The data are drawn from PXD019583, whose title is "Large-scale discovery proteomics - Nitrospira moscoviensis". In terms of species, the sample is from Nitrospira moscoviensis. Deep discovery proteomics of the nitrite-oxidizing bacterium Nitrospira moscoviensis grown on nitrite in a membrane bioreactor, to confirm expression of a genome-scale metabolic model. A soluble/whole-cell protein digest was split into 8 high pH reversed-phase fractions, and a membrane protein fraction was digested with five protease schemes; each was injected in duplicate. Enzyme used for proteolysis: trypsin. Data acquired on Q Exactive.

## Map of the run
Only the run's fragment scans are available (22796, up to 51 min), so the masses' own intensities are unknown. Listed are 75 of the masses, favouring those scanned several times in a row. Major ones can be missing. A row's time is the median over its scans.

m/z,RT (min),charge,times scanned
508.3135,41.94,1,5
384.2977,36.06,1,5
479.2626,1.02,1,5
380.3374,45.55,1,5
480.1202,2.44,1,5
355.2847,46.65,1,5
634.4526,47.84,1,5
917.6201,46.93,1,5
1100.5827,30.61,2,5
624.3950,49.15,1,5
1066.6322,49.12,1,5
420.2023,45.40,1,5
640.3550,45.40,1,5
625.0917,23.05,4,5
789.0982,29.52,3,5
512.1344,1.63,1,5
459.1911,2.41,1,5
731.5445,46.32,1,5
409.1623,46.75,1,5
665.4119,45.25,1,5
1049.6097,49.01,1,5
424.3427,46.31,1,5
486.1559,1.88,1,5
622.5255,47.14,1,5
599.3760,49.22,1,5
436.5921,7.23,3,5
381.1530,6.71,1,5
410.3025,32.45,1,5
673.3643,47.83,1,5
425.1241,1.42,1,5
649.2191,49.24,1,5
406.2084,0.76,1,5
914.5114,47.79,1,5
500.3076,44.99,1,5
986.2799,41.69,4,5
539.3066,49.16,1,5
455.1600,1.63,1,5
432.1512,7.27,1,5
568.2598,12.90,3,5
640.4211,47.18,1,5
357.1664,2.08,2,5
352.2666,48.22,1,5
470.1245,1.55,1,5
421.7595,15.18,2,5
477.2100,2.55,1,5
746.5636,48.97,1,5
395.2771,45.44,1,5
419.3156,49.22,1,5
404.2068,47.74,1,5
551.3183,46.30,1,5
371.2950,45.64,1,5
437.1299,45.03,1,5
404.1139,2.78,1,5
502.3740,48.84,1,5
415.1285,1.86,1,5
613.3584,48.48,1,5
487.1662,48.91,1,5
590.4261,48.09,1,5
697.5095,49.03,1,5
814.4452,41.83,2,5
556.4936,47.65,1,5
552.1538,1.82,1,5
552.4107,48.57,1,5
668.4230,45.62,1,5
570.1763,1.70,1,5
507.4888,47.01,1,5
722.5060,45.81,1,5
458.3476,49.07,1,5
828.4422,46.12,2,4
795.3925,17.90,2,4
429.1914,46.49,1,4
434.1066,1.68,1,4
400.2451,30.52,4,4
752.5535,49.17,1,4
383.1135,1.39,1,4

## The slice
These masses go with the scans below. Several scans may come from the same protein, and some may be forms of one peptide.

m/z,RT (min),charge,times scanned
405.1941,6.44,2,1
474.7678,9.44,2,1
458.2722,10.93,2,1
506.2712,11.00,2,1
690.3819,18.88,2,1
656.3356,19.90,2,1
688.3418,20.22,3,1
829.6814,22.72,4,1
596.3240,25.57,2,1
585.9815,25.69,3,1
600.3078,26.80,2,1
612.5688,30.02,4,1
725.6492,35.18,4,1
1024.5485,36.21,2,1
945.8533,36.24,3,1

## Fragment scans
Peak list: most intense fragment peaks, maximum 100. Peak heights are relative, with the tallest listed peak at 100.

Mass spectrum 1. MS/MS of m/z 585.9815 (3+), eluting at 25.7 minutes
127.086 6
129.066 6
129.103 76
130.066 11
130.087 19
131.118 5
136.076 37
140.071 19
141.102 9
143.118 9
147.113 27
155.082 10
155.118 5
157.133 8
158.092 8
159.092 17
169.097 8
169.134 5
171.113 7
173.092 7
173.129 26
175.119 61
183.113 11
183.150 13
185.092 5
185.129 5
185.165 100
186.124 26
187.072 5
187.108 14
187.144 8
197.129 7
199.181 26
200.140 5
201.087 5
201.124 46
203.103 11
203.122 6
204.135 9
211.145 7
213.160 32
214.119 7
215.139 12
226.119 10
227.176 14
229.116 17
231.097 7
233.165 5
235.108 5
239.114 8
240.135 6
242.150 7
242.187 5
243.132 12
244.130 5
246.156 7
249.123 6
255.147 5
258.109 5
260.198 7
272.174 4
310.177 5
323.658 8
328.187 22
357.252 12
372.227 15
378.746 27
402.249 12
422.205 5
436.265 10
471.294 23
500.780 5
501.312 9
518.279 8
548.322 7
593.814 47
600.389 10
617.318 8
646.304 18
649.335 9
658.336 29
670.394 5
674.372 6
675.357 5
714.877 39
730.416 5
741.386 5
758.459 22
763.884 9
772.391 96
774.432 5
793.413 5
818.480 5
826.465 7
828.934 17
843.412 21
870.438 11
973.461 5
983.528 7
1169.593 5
What it could be:
  VLDLEGEEDRVVGVAR (very high, 99%)
Protein: DNA gyrase subunit A (gyrA, A0A0K2G694)
Fragment assignments: 185.165 (a(2)) | 772.391 (y(14)(2+)) | 175.119 (y(1)) | 593.814 (y(11)(2+)) | 714.877 (y(13)(2+)) | 213.160 (b(2)) | 658.336 (y(12)(2+)) | 378.746 (y(7)(2+)) | 328.187 (b(3)) | 828.934 (y(15)(2+)) | 402.249 (y(4)) | 600.389 (y(6)) | 436.265 (y(8)(2+)) | 763.884 (y(14)-NH3(2+)) | 649.335 (y(12)-H2O(2+)) | 501.312 (y(5)) | 158.092 (y(1)-NH3) | 983.528 (y(9)-NH3) | 246.156 (y(2)) | 1169.593 (y(11)-NH3) | 310.177 (b(3)-H2O) | 500.780 (y(9)(2+))

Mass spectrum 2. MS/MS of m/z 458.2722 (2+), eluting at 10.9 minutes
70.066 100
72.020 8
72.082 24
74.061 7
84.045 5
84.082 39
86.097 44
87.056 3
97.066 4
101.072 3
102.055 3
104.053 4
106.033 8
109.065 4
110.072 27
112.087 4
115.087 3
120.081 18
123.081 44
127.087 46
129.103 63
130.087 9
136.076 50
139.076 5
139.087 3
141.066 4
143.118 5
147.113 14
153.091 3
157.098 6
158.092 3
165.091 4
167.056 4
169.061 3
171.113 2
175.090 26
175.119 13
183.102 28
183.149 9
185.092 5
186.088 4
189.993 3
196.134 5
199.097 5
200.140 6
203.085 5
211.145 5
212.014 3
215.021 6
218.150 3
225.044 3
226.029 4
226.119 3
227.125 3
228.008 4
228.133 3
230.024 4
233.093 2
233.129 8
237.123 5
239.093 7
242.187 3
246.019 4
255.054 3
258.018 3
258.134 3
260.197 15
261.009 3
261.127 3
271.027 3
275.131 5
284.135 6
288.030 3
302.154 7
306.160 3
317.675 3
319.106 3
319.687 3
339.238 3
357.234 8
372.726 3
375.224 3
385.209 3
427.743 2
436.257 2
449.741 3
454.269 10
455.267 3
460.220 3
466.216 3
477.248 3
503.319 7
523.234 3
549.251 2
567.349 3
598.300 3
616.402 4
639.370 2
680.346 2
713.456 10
What it could be:
  AMPLKDLK (very high, 99%)
Protein: Putative Acriflavine resistance protein A (NITMOv2_2411, A0A0K2GCZ0)
Fragment assignments: 70.066 (immonium P) | 129.103 (y(1)-H2O) | 86.097 (immonium L/I) | 84.082 (immonium K-NH3) | 175.090 (a(2)) | 260.197 (y(2)) | 147.113 (y(1)) | 454.269 (int PLKD) | 713.456 (y(6)) | 130.087 (y(1)-NH3) | 357.234 (y(6)(2+)) | 503.319 (y(4)) | 203.085 (b(2)) | 616.402 (y(5)) | 104.053 (immonium M) | 567.349 (int PLKDL) | 375.224 (y(3)) | 242.187 (y(2)-H2O) | 339.238 (int PLK)

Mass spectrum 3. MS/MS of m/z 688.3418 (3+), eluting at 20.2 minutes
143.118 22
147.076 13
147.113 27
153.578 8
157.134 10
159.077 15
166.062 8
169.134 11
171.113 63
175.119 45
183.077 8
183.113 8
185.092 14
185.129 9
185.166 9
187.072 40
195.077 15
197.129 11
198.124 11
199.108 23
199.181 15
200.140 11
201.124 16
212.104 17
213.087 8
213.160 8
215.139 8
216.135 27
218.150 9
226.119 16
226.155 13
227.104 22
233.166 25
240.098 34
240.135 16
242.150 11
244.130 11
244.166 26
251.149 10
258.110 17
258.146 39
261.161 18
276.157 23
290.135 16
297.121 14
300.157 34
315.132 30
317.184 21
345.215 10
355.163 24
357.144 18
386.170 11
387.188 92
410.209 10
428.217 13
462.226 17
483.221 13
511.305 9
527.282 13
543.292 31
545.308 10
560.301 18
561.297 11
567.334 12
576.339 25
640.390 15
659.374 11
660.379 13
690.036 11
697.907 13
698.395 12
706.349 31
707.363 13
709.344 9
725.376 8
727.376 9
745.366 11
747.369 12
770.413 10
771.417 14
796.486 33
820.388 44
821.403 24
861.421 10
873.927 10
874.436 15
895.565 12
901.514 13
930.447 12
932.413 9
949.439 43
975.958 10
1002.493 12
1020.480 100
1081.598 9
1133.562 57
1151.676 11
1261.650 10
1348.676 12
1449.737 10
What it could be:
  LGEQADTSKLAENYRPPSS (very high, 99%)
Protein: Putative Fe(2+)-trafficking protein YggX (NITMOv2_1765, A0A0K2GB59)
Fragment assignments: 1020.480 (y(9)) | 387.188 (y(4)) | 171.113 (b(2)) | 1133.562 (y(10)) | 820.388 (y(7)) | 949.439 (y(8)) | 300.157 (b(3)) | 706.349 (y(6)) | 543.292 (y(5)) | 315.132 (int GEQ) | 143.118 (a(2)) | 317.184 (int TSK) | 290.135 (y(3)) | 874.436 (y(16)-NH3(2+) iso1) | 297.121 (int GEQ-H2O) | 428.217 (b(4)) | 930.447 (b(9)) | 1348.676 (y(12)) | 386.170 (int GEQA) | 1449.737 (y(13)) | 873.927 (y(16)-NH3(2+)) | 410.209 (b(4)-H2O) | 1261.650 (y(11)) | 932.413 (y(8)-NH3) | 725.376 (y(13)(2+))

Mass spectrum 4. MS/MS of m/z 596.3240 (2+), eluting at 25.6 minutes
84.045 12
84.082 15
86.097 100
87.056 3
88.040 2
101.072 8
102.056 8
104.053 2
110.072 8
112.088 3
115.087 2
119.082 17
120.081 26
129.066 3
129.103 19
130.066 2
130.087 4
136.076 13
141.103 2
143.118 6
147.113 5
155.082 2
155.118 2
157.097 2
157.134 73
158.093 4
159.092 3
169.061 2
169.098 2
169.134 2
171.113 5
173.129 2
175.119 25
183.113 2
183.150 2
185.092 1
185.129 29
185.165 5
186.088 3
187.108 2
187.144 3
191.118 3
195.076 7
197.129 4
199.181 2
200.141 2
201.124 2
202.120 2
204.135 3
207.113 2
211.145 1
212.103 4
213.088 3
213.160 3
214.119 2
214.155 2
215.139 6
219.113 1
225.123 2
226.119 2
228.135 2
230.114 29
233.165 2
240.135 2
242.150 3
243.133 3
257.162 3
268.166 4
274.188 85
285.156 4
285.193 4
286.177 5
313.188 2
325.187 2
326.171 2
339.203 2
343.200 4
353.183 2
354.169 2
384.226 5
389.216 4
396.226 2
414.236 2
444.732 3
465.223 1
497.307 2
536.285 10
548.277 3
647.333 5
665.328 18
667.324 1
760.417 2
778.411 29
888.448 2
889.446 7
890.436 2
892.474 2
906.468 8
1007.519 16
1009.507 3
What it could be:
  AITQLEFDVR (very high, 99%)
Protein: peptidylprolyl isomerase (NITMOv2_4628, A0A0K2GJH1)
Fragment assignments: 86.097 (immonium L/I) | 274.188 (y(2)) | 157.134 (a(2)) | 185.129 (b(2)) | 230.114 (int TQ) | 778.411 (y(6)) | 120.081 (immonium F) | 175.119 (y(1)) | 665.328 (y(5)) | 1007.519 (y(8)) | 84.045 (immonium E-H2O) | 536.285 (y(4)) | 102.056 (immonium E) | 101.072 (immonium Q) | 906.468 (y(7)) | 889.446 (y(7)-NH3) | 215.139 (int IT) | 286.177 (b(3)) | 197.129 (int IT-H2O) | 212.103 (int TQ-H2O) | 343.200 (int ITQ) | 158.093 (y(1)-NH3) | 389.216 (y(3)) | 268.166 (b(3)-H2O) | 257.162 (y(2)-NH3) | 112.088 (immonium R-NH3) | 243.133 (int LE) | 187.144 (int IT-CO) | 242.150 (int QL) | 444.732 (y(7)-H2O(2+)) | 325.187 (int ITQ-H2O) | 414.236 (b(4)) | 202.120 (int TQ-CO) | 214.155 (int QL-CO) | 225.123 (int LE-H2O) | 396.226 (b(4)-H2O) | 88.040 (immonium D)

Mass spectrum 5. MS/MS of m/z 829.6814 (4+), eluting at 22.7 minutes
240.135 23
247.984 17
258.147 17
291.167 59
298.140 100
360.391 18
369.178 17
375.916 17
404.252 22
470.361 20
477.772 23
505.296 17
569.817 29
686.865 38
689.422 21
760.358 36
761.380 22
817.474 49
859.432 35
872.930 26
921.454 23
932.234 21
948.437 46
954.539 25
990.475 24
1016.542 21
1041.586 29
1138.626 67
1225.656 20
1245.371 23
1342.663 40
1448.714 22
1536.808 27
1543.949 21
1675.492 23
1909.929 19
What it could be:
  KAPAEPDTHPRVETTVVDFSPSHQALTLSGK (high, 90%)
Protein: Putative Acriflavine resistance protein A (NITMOv2_2411, A0A0K2GCZ0)
Fragment assignments: 298.140 (int PAE) | 1138.626 (y(11)) | 291.167 (y(3)) | 817.474 (y(8)) | 686.865 (y(13)(2+)) | 569.817 (y(11)(2+)) | 1041.586 (y(10)) | 954.539 (y(9)) | 477.772 (y(9)(2+)) | 240.135 (b(5)-H2O(2+)) | 404.252 (y(4)) | 689.422 (y(7)) | 1225.656 (y(12)) | 369.178 (int APAE) | 505.296 (y(5)) | 258.147 (int LSG)

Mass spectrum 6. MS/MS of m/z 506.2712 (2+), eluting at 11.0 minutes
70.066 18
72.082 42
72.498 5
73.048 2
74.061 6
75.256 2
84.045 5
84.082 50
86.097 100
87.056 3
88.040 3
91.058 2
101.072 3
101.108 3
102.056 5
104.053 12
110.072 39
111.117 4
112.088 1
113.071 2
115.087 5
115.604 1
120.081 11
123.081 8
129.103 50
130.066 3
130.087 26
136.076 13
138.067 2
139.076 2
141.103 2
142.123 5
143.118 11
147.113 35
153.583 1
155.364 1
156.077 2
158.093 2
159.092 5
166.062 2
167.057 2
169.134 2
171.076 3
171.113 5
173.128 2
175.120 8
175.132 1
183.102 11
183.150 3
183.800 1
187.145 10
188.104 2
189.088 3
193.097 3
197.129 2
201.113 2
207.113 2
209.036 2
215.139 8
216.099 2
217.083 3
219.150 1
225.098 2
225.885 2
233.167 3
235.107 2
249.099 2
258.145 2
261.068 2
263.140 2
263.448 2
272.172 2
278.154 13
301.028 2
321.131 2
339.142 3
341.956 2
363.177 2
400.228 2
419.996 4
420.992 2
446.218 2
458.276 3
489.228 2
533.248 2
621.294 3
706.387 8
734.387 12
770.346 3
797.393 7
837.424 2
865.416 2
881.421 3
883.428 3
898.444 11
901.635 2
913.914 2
What it could be:
  ITSRFEMK (very high, 98%)
Protein: Putative Acriflavine resistance protein A (NITMOv2_2411, A0A0K2GCZ0)
Fragment assignments: 86.097 (immonium L/I) | 84.082 (immonium K-NH3) | 129.103 (y(1)-H2O) | 147.113 (y(1)) | 130.087 (y(1)-NH3) | 278.154 (y(2)) | 104.053 (immonium M) | 734.387 (b(6)) | 120.081 (immonium F) | 898.444 (y(7)) | 187.145 (a(2)) | 706.387 (a(6)) | 215.139 (b(2)) | 797.393 (y(6)) | 74.061 (immonium T) | 84.045 (immonium E-H2O) | 102.056 (immonium E) | 458.276 (b(4)) | 881.421 (y(7)-NH3) | 101.108 (immonium K) | 865.416 (b(7)) | 197.129 (b(2)-H2O) | 112.088 (immonium R-NH3)

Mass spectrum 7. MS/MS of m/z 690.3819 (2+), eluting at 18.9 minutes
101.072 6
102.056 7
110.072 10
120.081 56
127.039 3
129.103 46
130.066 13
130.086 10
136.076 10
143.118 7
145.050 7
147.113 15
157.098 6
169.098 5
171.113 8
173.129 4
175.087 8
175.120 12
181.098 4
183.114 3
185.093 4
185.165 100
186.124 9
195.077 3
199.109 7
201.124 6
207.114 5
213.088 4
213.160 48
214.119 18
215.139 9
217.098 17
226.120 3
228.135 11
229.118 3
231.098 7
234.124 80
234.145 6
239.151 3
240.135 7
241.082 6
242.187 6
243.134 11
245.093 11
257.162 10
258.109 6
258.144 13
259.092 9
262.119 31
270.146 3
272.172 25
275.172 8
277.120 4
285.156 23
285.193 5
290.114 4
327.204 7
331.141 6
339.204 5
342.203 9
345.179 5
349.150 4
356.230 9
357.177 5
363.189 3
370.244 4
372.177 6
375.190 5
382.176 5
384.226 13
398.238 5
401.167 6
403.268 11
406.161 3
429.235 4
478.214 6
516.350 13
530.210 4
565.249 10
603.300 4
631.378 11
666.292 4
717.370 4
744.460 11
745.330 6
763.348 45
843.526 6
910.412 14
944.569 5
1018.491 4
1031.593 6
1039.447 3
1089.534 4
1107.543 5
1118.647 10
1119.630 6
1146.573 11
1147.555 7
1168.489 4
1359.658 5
What it could be:
  NFSSTVIDLKQK (very high, 99%)
Protein: Protein-export membrane protein SecG (secG, A0A0K2G8Z0)
Fragment assignments: 234.124 (a(2)) | 120.081 (immonium F) | 129.103 (y(1)-H2O) | 262.119 (b(2)) | 147.113 (y(1)) | 516.350 (y(4)) | 258.144 (y(2)-NH3) | 403.268 (y(3)) | 744.460 (y(6)) | 245.093 (b(2)-NH3) | 631.378 (y(5)) | 257.162 (y(2)-H2O) | 1118.647 (y(10)) | 130.086 (y(1)-NH3) | 275.172 (y(2)) | 331.141 (b(3)-H2O) | 1031.593 (y(9)) | 101.072 (immonium Q) | 843.526 (y(7)) | 375.190 (int SSTV) | 944.569 (y(8)) | 370.244 (int LKQ) | 349.150 (b(3)) | 429.235 (int TVID)
Further peaks fit a co-eluting peptide: VLEEFPTSDESK [z=2] - 213.160 (b(2)) | 234.145 (y(2)) | 342.203 (b(3)) | 363.189 (y(3)) | 478.214 (y(4)) | 565.249 (y(5)) | 666.292 (y(6)) | 763.348 (y(7)) | 910.412 (y(8))

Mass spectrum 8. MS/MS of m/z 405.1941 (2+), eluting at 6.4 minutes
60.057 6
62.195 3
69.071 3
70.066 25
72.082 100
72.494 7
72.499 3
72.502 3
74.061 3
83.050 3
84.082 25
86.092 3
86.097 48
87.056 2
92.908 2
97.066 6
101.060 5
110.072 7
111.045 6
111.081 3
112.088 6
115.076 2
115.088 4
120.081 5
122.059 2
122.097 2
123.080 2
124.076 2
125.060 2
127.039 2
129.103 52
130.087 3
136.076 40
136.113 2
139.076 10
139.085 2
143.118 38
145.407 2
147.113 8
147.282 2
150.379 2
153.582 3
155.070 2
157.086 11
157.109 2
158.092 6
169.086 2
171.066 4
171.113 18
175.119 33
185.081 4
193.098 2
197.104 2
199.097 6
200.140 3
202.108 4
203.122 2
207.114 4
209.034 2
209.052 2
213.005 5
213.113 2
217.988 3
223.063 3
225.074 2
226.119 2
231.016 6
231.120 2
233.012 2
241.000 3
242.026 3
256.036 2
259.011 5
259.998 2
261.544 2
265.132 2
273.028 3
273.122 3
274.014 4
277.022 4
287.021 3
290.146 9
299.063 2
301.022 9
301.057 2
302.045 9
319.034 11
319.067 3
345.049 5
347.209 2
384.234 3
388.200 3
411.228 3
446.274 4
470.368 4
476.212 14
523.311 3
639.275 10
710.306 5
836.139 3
What it could be:
  VAYGEDR (very high, 98%)
Protein: Putative Acriflavine resistance protein A (NITMOv2_2411, A0A0K2GCZ0)
Fragment assignments: 72.082 (immonium V) | 136.076 (immonium Y) | 143.118 (a(2)) | 175.119 (y(1)) | 171.113 (b(2)) | 476.212 (y(4)) | 639.275 (y(5)) | 290.146 (y(2)) | 112.088 (immonium R-NH3) | 158.092 (y(1)-NH3) | 710.306 (y(6)) | 273.122 (y(2)-NH3) | 157.109 (y(1)-H2O)

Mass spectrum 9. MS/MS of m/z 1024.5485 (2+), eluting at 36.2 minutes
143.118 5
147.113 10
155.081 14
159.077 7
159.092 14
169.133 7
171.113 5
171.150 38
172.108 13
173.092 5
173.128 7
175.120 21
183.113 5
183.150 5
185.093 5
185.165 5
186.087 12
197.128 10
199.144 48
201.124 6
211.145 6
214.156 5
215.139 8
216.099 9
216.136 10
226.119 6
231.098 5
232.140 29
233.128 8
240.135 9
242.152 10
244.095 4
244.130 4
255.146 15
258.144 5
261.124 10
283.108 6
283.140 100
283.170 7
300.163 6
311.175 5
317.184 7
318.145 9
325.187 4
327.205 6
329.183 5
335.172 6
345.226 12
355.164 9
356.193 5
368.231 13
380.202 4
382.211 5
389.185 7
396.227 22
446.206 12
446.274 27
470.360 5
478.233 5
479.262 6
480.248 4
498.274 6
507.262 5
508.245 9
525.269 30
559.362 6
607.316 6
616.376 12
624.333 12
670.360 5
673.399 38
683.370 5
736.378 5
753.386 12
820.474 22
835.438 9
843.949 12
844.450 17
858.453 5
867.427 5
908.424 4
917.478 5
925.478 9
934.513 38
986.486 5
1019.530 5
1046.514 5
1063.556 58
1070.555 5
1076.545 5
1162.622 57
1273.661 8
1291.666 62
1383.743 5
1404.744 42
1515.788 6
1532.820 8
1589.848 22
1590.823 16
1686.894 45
What it could be:
  VVYPGQLEVENFGGITLGR (very high, 99%)
Protein: Uncharacterized protein (NITMOv2_2998, A0A0K2GEN2)
Fragment assignments: 283.140 (int PGQ) | 1291.666 (y(12)) | 1063.556 (y(10)) | 1162.622 (y(11)) | 199.144 (b(2)) | 1686.894 (y(16)) | 1404.744 (y(13)) | 171.150 (a(2)) | 673.399 (y(7)) | 934.513 (y(9)) | 525.269 (int PGQLE) | 232.140 (y(2)) | 446.274 (y(4)) | 1589.848 (y(15)) | 396.227 (int PGQL) | 820.474 (y(8)) | 175.120 (y(1)) | 844.450 (y(16)(2+) iso1) | 155.081 (int PG) | 186.087 (int GQ) | 843.949 (y(16)(2+)) | 616.376 (y(6)) | 345.226 (y(3)) | 624.333 (int PGQLEV) | 446.206 (int YPGQ) | 242.152 (int QL) | 261.124 (int YP) | 197.128 (int IT-H2O) | 216.099 (int EN-CO) | 835.438 (y(16)-NH3(2+)) | 318.145 (int YPG) | 925.478 (y(17)(2+)) | 1273.661 (y(12)-H2O) | 215.139 (int IT) | 1532.820 (y(14)) | 233.128 (int YP-CO) | 1515.788 (y(14)-NH3) | 498.274 (b(5)-H2O) | 559.362 (y(5)) | 171.113 (int GI) | 1046.514 (y(10)-NH3) | 214.156 (int QL-CO) | 329.183 (int GGIT) | 917.478 (y(9)-NH3) | 143.118 (int GI-CO) | 244.095 (int EN)

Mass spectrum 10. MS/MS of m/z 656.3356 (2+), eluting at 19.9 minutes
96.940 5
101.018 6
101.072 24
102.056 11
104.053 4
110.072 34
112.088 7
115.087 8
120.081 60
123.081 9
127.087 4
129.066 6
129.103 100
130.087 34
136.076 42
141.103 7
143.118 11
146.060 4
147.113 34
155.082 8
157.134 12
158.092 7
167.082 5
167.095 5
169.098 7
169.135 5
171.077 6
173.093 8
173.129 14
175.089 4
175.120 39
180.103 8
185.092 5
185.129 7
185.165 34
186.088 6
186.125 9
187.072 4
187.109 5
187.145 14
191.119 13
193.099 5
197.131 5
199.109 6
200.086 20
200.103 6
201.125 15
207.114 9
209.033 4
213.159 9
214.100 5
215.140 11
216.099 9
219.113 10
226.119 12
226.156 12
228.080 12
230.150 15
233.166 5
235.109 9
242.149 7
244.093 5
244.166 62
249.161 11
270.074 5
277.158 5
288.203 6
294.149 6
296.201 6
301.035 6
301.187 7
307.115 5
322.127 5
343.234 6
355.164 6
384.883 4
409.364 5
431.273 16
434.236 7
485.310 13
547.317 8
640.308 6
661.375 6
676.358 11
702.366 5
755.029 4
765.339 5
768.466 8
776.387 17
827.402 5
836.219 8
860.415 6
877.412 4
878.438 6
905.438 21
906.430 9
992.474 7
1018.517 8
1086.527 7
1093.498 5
What it could be:
  IRDIYDELM[Oxidation]K (high, 90%)
Protein: Proteasome subunit beta (prcB, A0A0K2GG69)
Fragment assignments: 129.103 (y(1)-H2O) | 136.076 (immonium Y) | 130.087 (y(1)-NH3) | 147.113 (y(1)) | 905.438 (b(7)) | 776.387 (b(6)) | 230.150 (y(2)-CH4SO) | 102.056 (immonium E) | 1018.517 (b(8)) | 112.088 (immonium R-NH3) | 343.234 (y(3)-CH4SO) | 661.375 (b(5)) | 294.149 (y(2)) | 104.053 (immonium M)

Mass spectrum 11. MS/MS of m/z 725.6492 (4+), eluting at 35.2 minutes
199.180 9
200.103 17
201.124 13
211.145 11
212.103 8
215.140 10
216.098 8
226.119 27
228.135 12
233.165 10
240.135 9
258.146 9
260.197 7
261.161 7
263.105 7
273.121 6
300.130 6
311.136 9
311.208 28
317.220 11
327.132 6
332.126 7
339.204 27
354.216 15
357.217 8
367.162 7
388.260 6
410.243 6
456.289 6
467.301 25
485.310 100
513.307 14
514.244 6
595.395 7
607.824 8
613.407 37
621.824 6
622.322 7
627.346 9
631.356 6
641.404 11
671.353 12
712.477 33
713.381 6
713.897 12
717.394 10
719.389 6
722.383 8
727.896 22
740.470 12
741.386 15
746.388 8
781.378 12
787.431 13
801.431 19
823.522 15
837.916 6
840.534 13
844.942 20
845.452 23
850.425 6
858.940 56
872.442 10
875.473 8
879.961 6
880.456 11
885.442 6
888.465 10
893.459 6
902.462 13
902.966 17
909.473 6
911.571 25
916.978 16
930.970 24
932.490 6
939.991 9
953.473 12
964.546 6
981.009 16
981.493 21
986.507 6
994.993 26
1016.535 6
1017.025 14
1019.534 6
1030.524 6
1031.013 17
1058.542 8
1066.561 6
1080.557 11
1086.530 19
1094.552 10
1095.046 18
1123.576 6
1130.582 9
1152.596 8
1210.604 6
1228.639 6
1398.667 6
What it could be: no reliable match

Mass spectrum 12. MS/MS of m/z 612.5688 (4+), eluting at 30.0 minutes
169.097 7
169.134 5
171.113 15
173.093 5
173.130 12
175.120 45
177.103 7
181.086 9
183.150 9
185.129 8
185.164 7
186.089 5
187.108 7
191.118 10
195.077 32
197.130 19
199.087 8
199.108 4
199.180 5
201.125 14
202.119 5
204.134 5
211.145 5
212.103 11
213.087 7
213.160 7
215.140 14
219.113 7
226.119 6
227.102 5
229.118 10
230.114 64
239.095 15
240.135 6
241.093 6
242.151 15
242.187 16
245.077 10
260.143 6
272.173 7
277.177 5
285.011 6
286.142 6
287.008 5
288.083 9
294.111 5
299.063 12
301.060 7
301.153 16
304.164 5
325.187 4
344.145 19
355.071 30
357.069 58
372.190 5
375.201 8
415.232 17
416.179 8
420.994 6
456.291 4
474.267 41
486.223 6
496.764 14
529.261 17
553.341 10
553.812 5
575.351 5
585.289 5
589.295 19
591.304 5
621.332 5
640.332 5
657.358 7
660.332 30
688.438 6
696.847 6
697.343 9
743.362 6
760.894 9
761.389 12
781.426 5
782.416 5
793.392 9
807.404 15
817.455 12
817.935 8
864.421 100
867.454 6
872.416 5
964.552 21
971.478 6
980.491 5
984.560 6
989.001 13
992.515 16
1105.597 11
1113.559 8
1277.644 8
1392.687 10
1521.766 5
What it could be:
  TQAAVEDVLKDGDLKGFADVAER (very high, 99%)
Protein: DEAD-box ATP-dependent RNA helicase RhpA (deaD, A0A0K2GCU7)
Fragment assignments: 864.421 (y(8)) | 230.114 (b(2)) | 175.120 (y(1)) | 474.267 (y(4)) | 660.332 (y(6)) | 344.145 (int VED) | 589.295 (y(5)) | 992.515 (y(9)) | 301.153 (b(3)) | 807.404 (y(7)) | 242.151 (int AAV) | 496.764 (y(9)(2+)) | 989.001 (y(18)(2+)) | 761.389 (y(14)(2+) iso1) | 212.103 (b(2)-H2O) | 1105.597 (y(10)) | 1392.687 (y(13)) | 760.894 (y(14)(2+)) | 288.083 (int DGD) | 697.343 (y(13)(2+) iso1) | 1277.644 (y(12)) | 375.201 (y(3)) | 416.179 (int KDGD) | 213.087 (b(2)-NH3) | 286.142 (y(5)-H2O(2+)) | 696.847 (y(13)(2+)) | 304.164 (y(2)) | 202.119 (a(2)) | 372.190 (b(4)) | 980.491 (y(18)-NH3(2+))

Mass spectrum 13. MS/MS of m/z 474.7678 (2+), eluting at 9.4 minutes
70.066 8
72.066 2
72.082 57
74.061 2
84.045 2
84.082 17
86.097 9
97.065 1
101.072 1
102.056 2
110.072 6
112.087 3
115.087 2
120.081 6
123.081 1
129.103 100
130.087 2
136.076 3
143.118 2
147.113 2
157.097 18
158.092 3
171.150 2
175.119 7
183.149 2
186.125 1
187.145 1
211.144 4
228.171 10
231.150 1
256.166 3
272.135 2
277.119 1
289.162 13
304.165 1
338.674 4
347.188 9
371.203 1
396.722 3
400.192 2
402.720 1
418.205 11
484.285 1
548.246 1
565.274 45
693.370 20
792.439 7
What it could be:
  RVAGAFAEK (low, 40%)
Protein: Putative Helicase (NITMOv2_3343, A0A0K2GFK9), if the peptide is right
Fragment assignments: 129.103 (y(1)-H2O) | 72.082 (immonium V) | 693.370 (y(7)) | 84.082 (immonium K-NH3) | 347.188 (y(7)(2+)) | 792.439 (y(8)) | 120.081 (immonium F) | 338.674 (y(7)-NH3(2+)) | 396.722 (y(8)(2+)) | 112.087 (immonium R-NH3) | 147.113 (y(1)) | 84.045 (immonium E-H2O) | 102.056 (immonium E) | 130.087 (y(1)-NH3)

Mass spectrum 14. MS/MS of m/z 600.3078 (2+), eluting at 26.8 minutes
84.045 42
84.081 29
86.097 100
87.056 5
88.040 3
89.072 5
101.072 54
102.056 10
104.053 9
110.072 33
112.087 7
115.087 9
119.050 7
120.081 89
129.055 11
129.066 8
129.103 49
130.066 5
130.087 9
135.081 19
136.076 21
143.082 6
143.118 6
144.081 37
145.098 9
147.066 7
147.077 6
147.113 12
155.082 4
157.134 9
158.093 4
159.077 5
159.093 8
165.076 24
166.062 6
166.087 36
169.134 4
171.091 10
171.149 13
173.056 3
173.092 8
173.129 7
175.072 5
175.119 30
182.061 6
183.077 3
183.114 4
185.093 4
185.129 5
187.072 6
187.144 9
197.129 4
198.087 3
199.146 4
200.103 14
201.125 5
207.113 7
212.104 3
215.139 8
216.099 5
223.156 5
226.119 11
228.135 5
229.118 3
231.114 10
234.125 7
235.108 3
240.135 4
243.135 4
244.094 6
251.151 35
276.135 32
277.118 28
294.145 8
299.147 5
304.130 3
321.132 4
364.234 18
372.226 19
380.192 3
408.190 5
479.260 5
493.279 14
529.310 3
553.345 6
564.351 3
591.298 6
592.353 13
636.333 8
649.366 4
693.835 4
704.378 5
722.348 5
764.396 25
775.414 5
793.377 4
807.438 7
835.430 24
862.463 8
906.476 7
What it could be:
  LHLEVGDAAQF (very high, 99%)
Protein: Putative Acriflavine resistance protein A (NITMOv2_2411, A0A0K2GCZ0)
Fragment assignments: 86.097 (immonium L/I) | 120.081 (immonium F) | 101.072 (immonium Q) | 84.045 (immonium E-H2O) | 166.087 (y(1)) | 251.151 (b(2)) | 110.072 (immonium H) | 276.135 (y(2)-H2O) | 277.118 (y(2)-NH3) | 764.396 (b(7)) | 835.430 (b(8)) | 364.234 (b(3)) | 493.279 (b(4)) | 592.353 (b(5)) | 102.056 (immonium E) | 294.145 (y(2)) | 906.476 (b(9)) | 807.438 (a(8)) | 591.298 (parent-H2O(2+)) | 244.094 (int GDA) | 479.260 (int HLEV) | 223.156 (a(2)) | 649.366 (b(6)) | 88.040 (immonium D) | 380.192 (int HLE) | 564.351 (a(5))

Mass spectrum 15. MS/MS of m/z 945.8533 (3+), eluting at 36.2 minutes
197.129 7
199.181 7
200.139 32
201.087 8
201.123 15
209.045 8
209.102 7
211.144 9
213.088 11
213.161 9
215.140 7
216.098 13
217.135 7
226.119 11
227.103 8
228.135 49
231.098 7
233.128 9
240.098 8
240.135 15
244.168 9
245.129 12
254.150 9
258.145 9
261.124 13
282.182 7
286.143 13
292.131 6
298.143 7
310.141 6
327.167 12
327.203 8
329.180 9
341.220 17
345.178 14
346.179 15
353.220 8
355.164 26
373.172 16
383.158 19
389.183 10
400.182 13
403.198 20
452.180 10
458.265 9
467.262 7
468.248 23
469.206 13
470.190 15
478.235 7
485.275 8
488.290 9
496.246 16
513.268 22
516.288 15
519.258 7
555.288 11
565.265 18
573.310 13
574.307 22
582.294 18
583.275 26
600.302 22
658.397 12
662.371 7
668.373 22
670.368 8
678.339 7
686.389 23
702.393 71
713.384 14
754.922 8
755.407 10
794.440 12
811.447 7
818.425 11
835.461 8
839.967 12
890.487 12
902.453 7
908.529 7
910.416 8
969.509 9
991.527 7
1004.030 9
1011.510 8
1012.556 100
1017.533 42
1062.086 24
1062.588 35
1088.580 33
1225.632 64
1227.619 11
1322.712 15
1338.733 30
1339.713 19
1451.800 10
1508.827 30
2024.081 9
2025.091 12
What it could be: no confident match

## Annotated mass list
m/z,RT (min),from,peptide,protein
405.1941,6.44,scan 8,VAYGEDR,Putative Acriflavine resistance protein A (A0A0K2GCZ0)
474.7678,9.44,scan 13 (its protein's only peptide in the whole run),RVAGAFAEK (only a guess),"Putative Helicase (A0A0K2GFK9), if the peptide is right (rests on one peptide)"
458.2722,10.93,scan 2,AMPLKDLK,Putative Acriflavine resistance protein A (A0A0K2GCZ0)
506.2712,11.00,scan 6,ITSRFEMK,Putative Acriflavine resistance protein A (A0A0K2GCZ0)
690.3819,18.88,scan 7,NFSSTVIDLKQK,secG
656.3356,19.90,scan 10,IRDIYDELM[Oxidation]K,prcB
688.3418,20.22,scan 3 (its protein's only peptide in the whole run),LGEQADTSKLAENYRPPSS,Putative Fe(2+)-trafficking protein YggX (A0A0K2GB59) (rests on one peptide)
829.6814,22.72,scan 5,KAPAEPDTHPRVETTVVDFSPSHQALTLSGK,Putative Acriflavine resistance protein A (A0A0K2GCZ0)
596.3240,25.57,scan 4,AITQLEFDVR,peptidylprolyl isomerase (A0A0K2GJH1)
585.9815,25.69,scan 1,VLDLEGEEDRVVGVAR,gyrA
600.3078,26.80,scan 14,LHLEVGDAAQF,Putative Acriflavine resistance protein A (A0A0K2GCZ0)
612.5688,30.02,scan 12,TQAAVEDVLKDGDLKGFADVAER,deaD
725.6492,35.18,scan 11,not assigned,-
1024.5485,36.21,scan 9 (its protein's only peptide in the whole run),VVYPGQLEVENFGGITLGR,Uncharacterized protein (A0A0K2GEN2) (rests on one peptide)
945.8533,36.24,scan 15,not assigned,-

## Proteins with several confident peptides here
- Scans 2, 5, 6, 8 and 14: 5 peptides of Putative Acriflavine resistance protein A (NITMOv2_2411, A0A0K2GCZ0). These scans cover residues 48-85, 154-161, 200-207 and 313-323 of its 392 residues.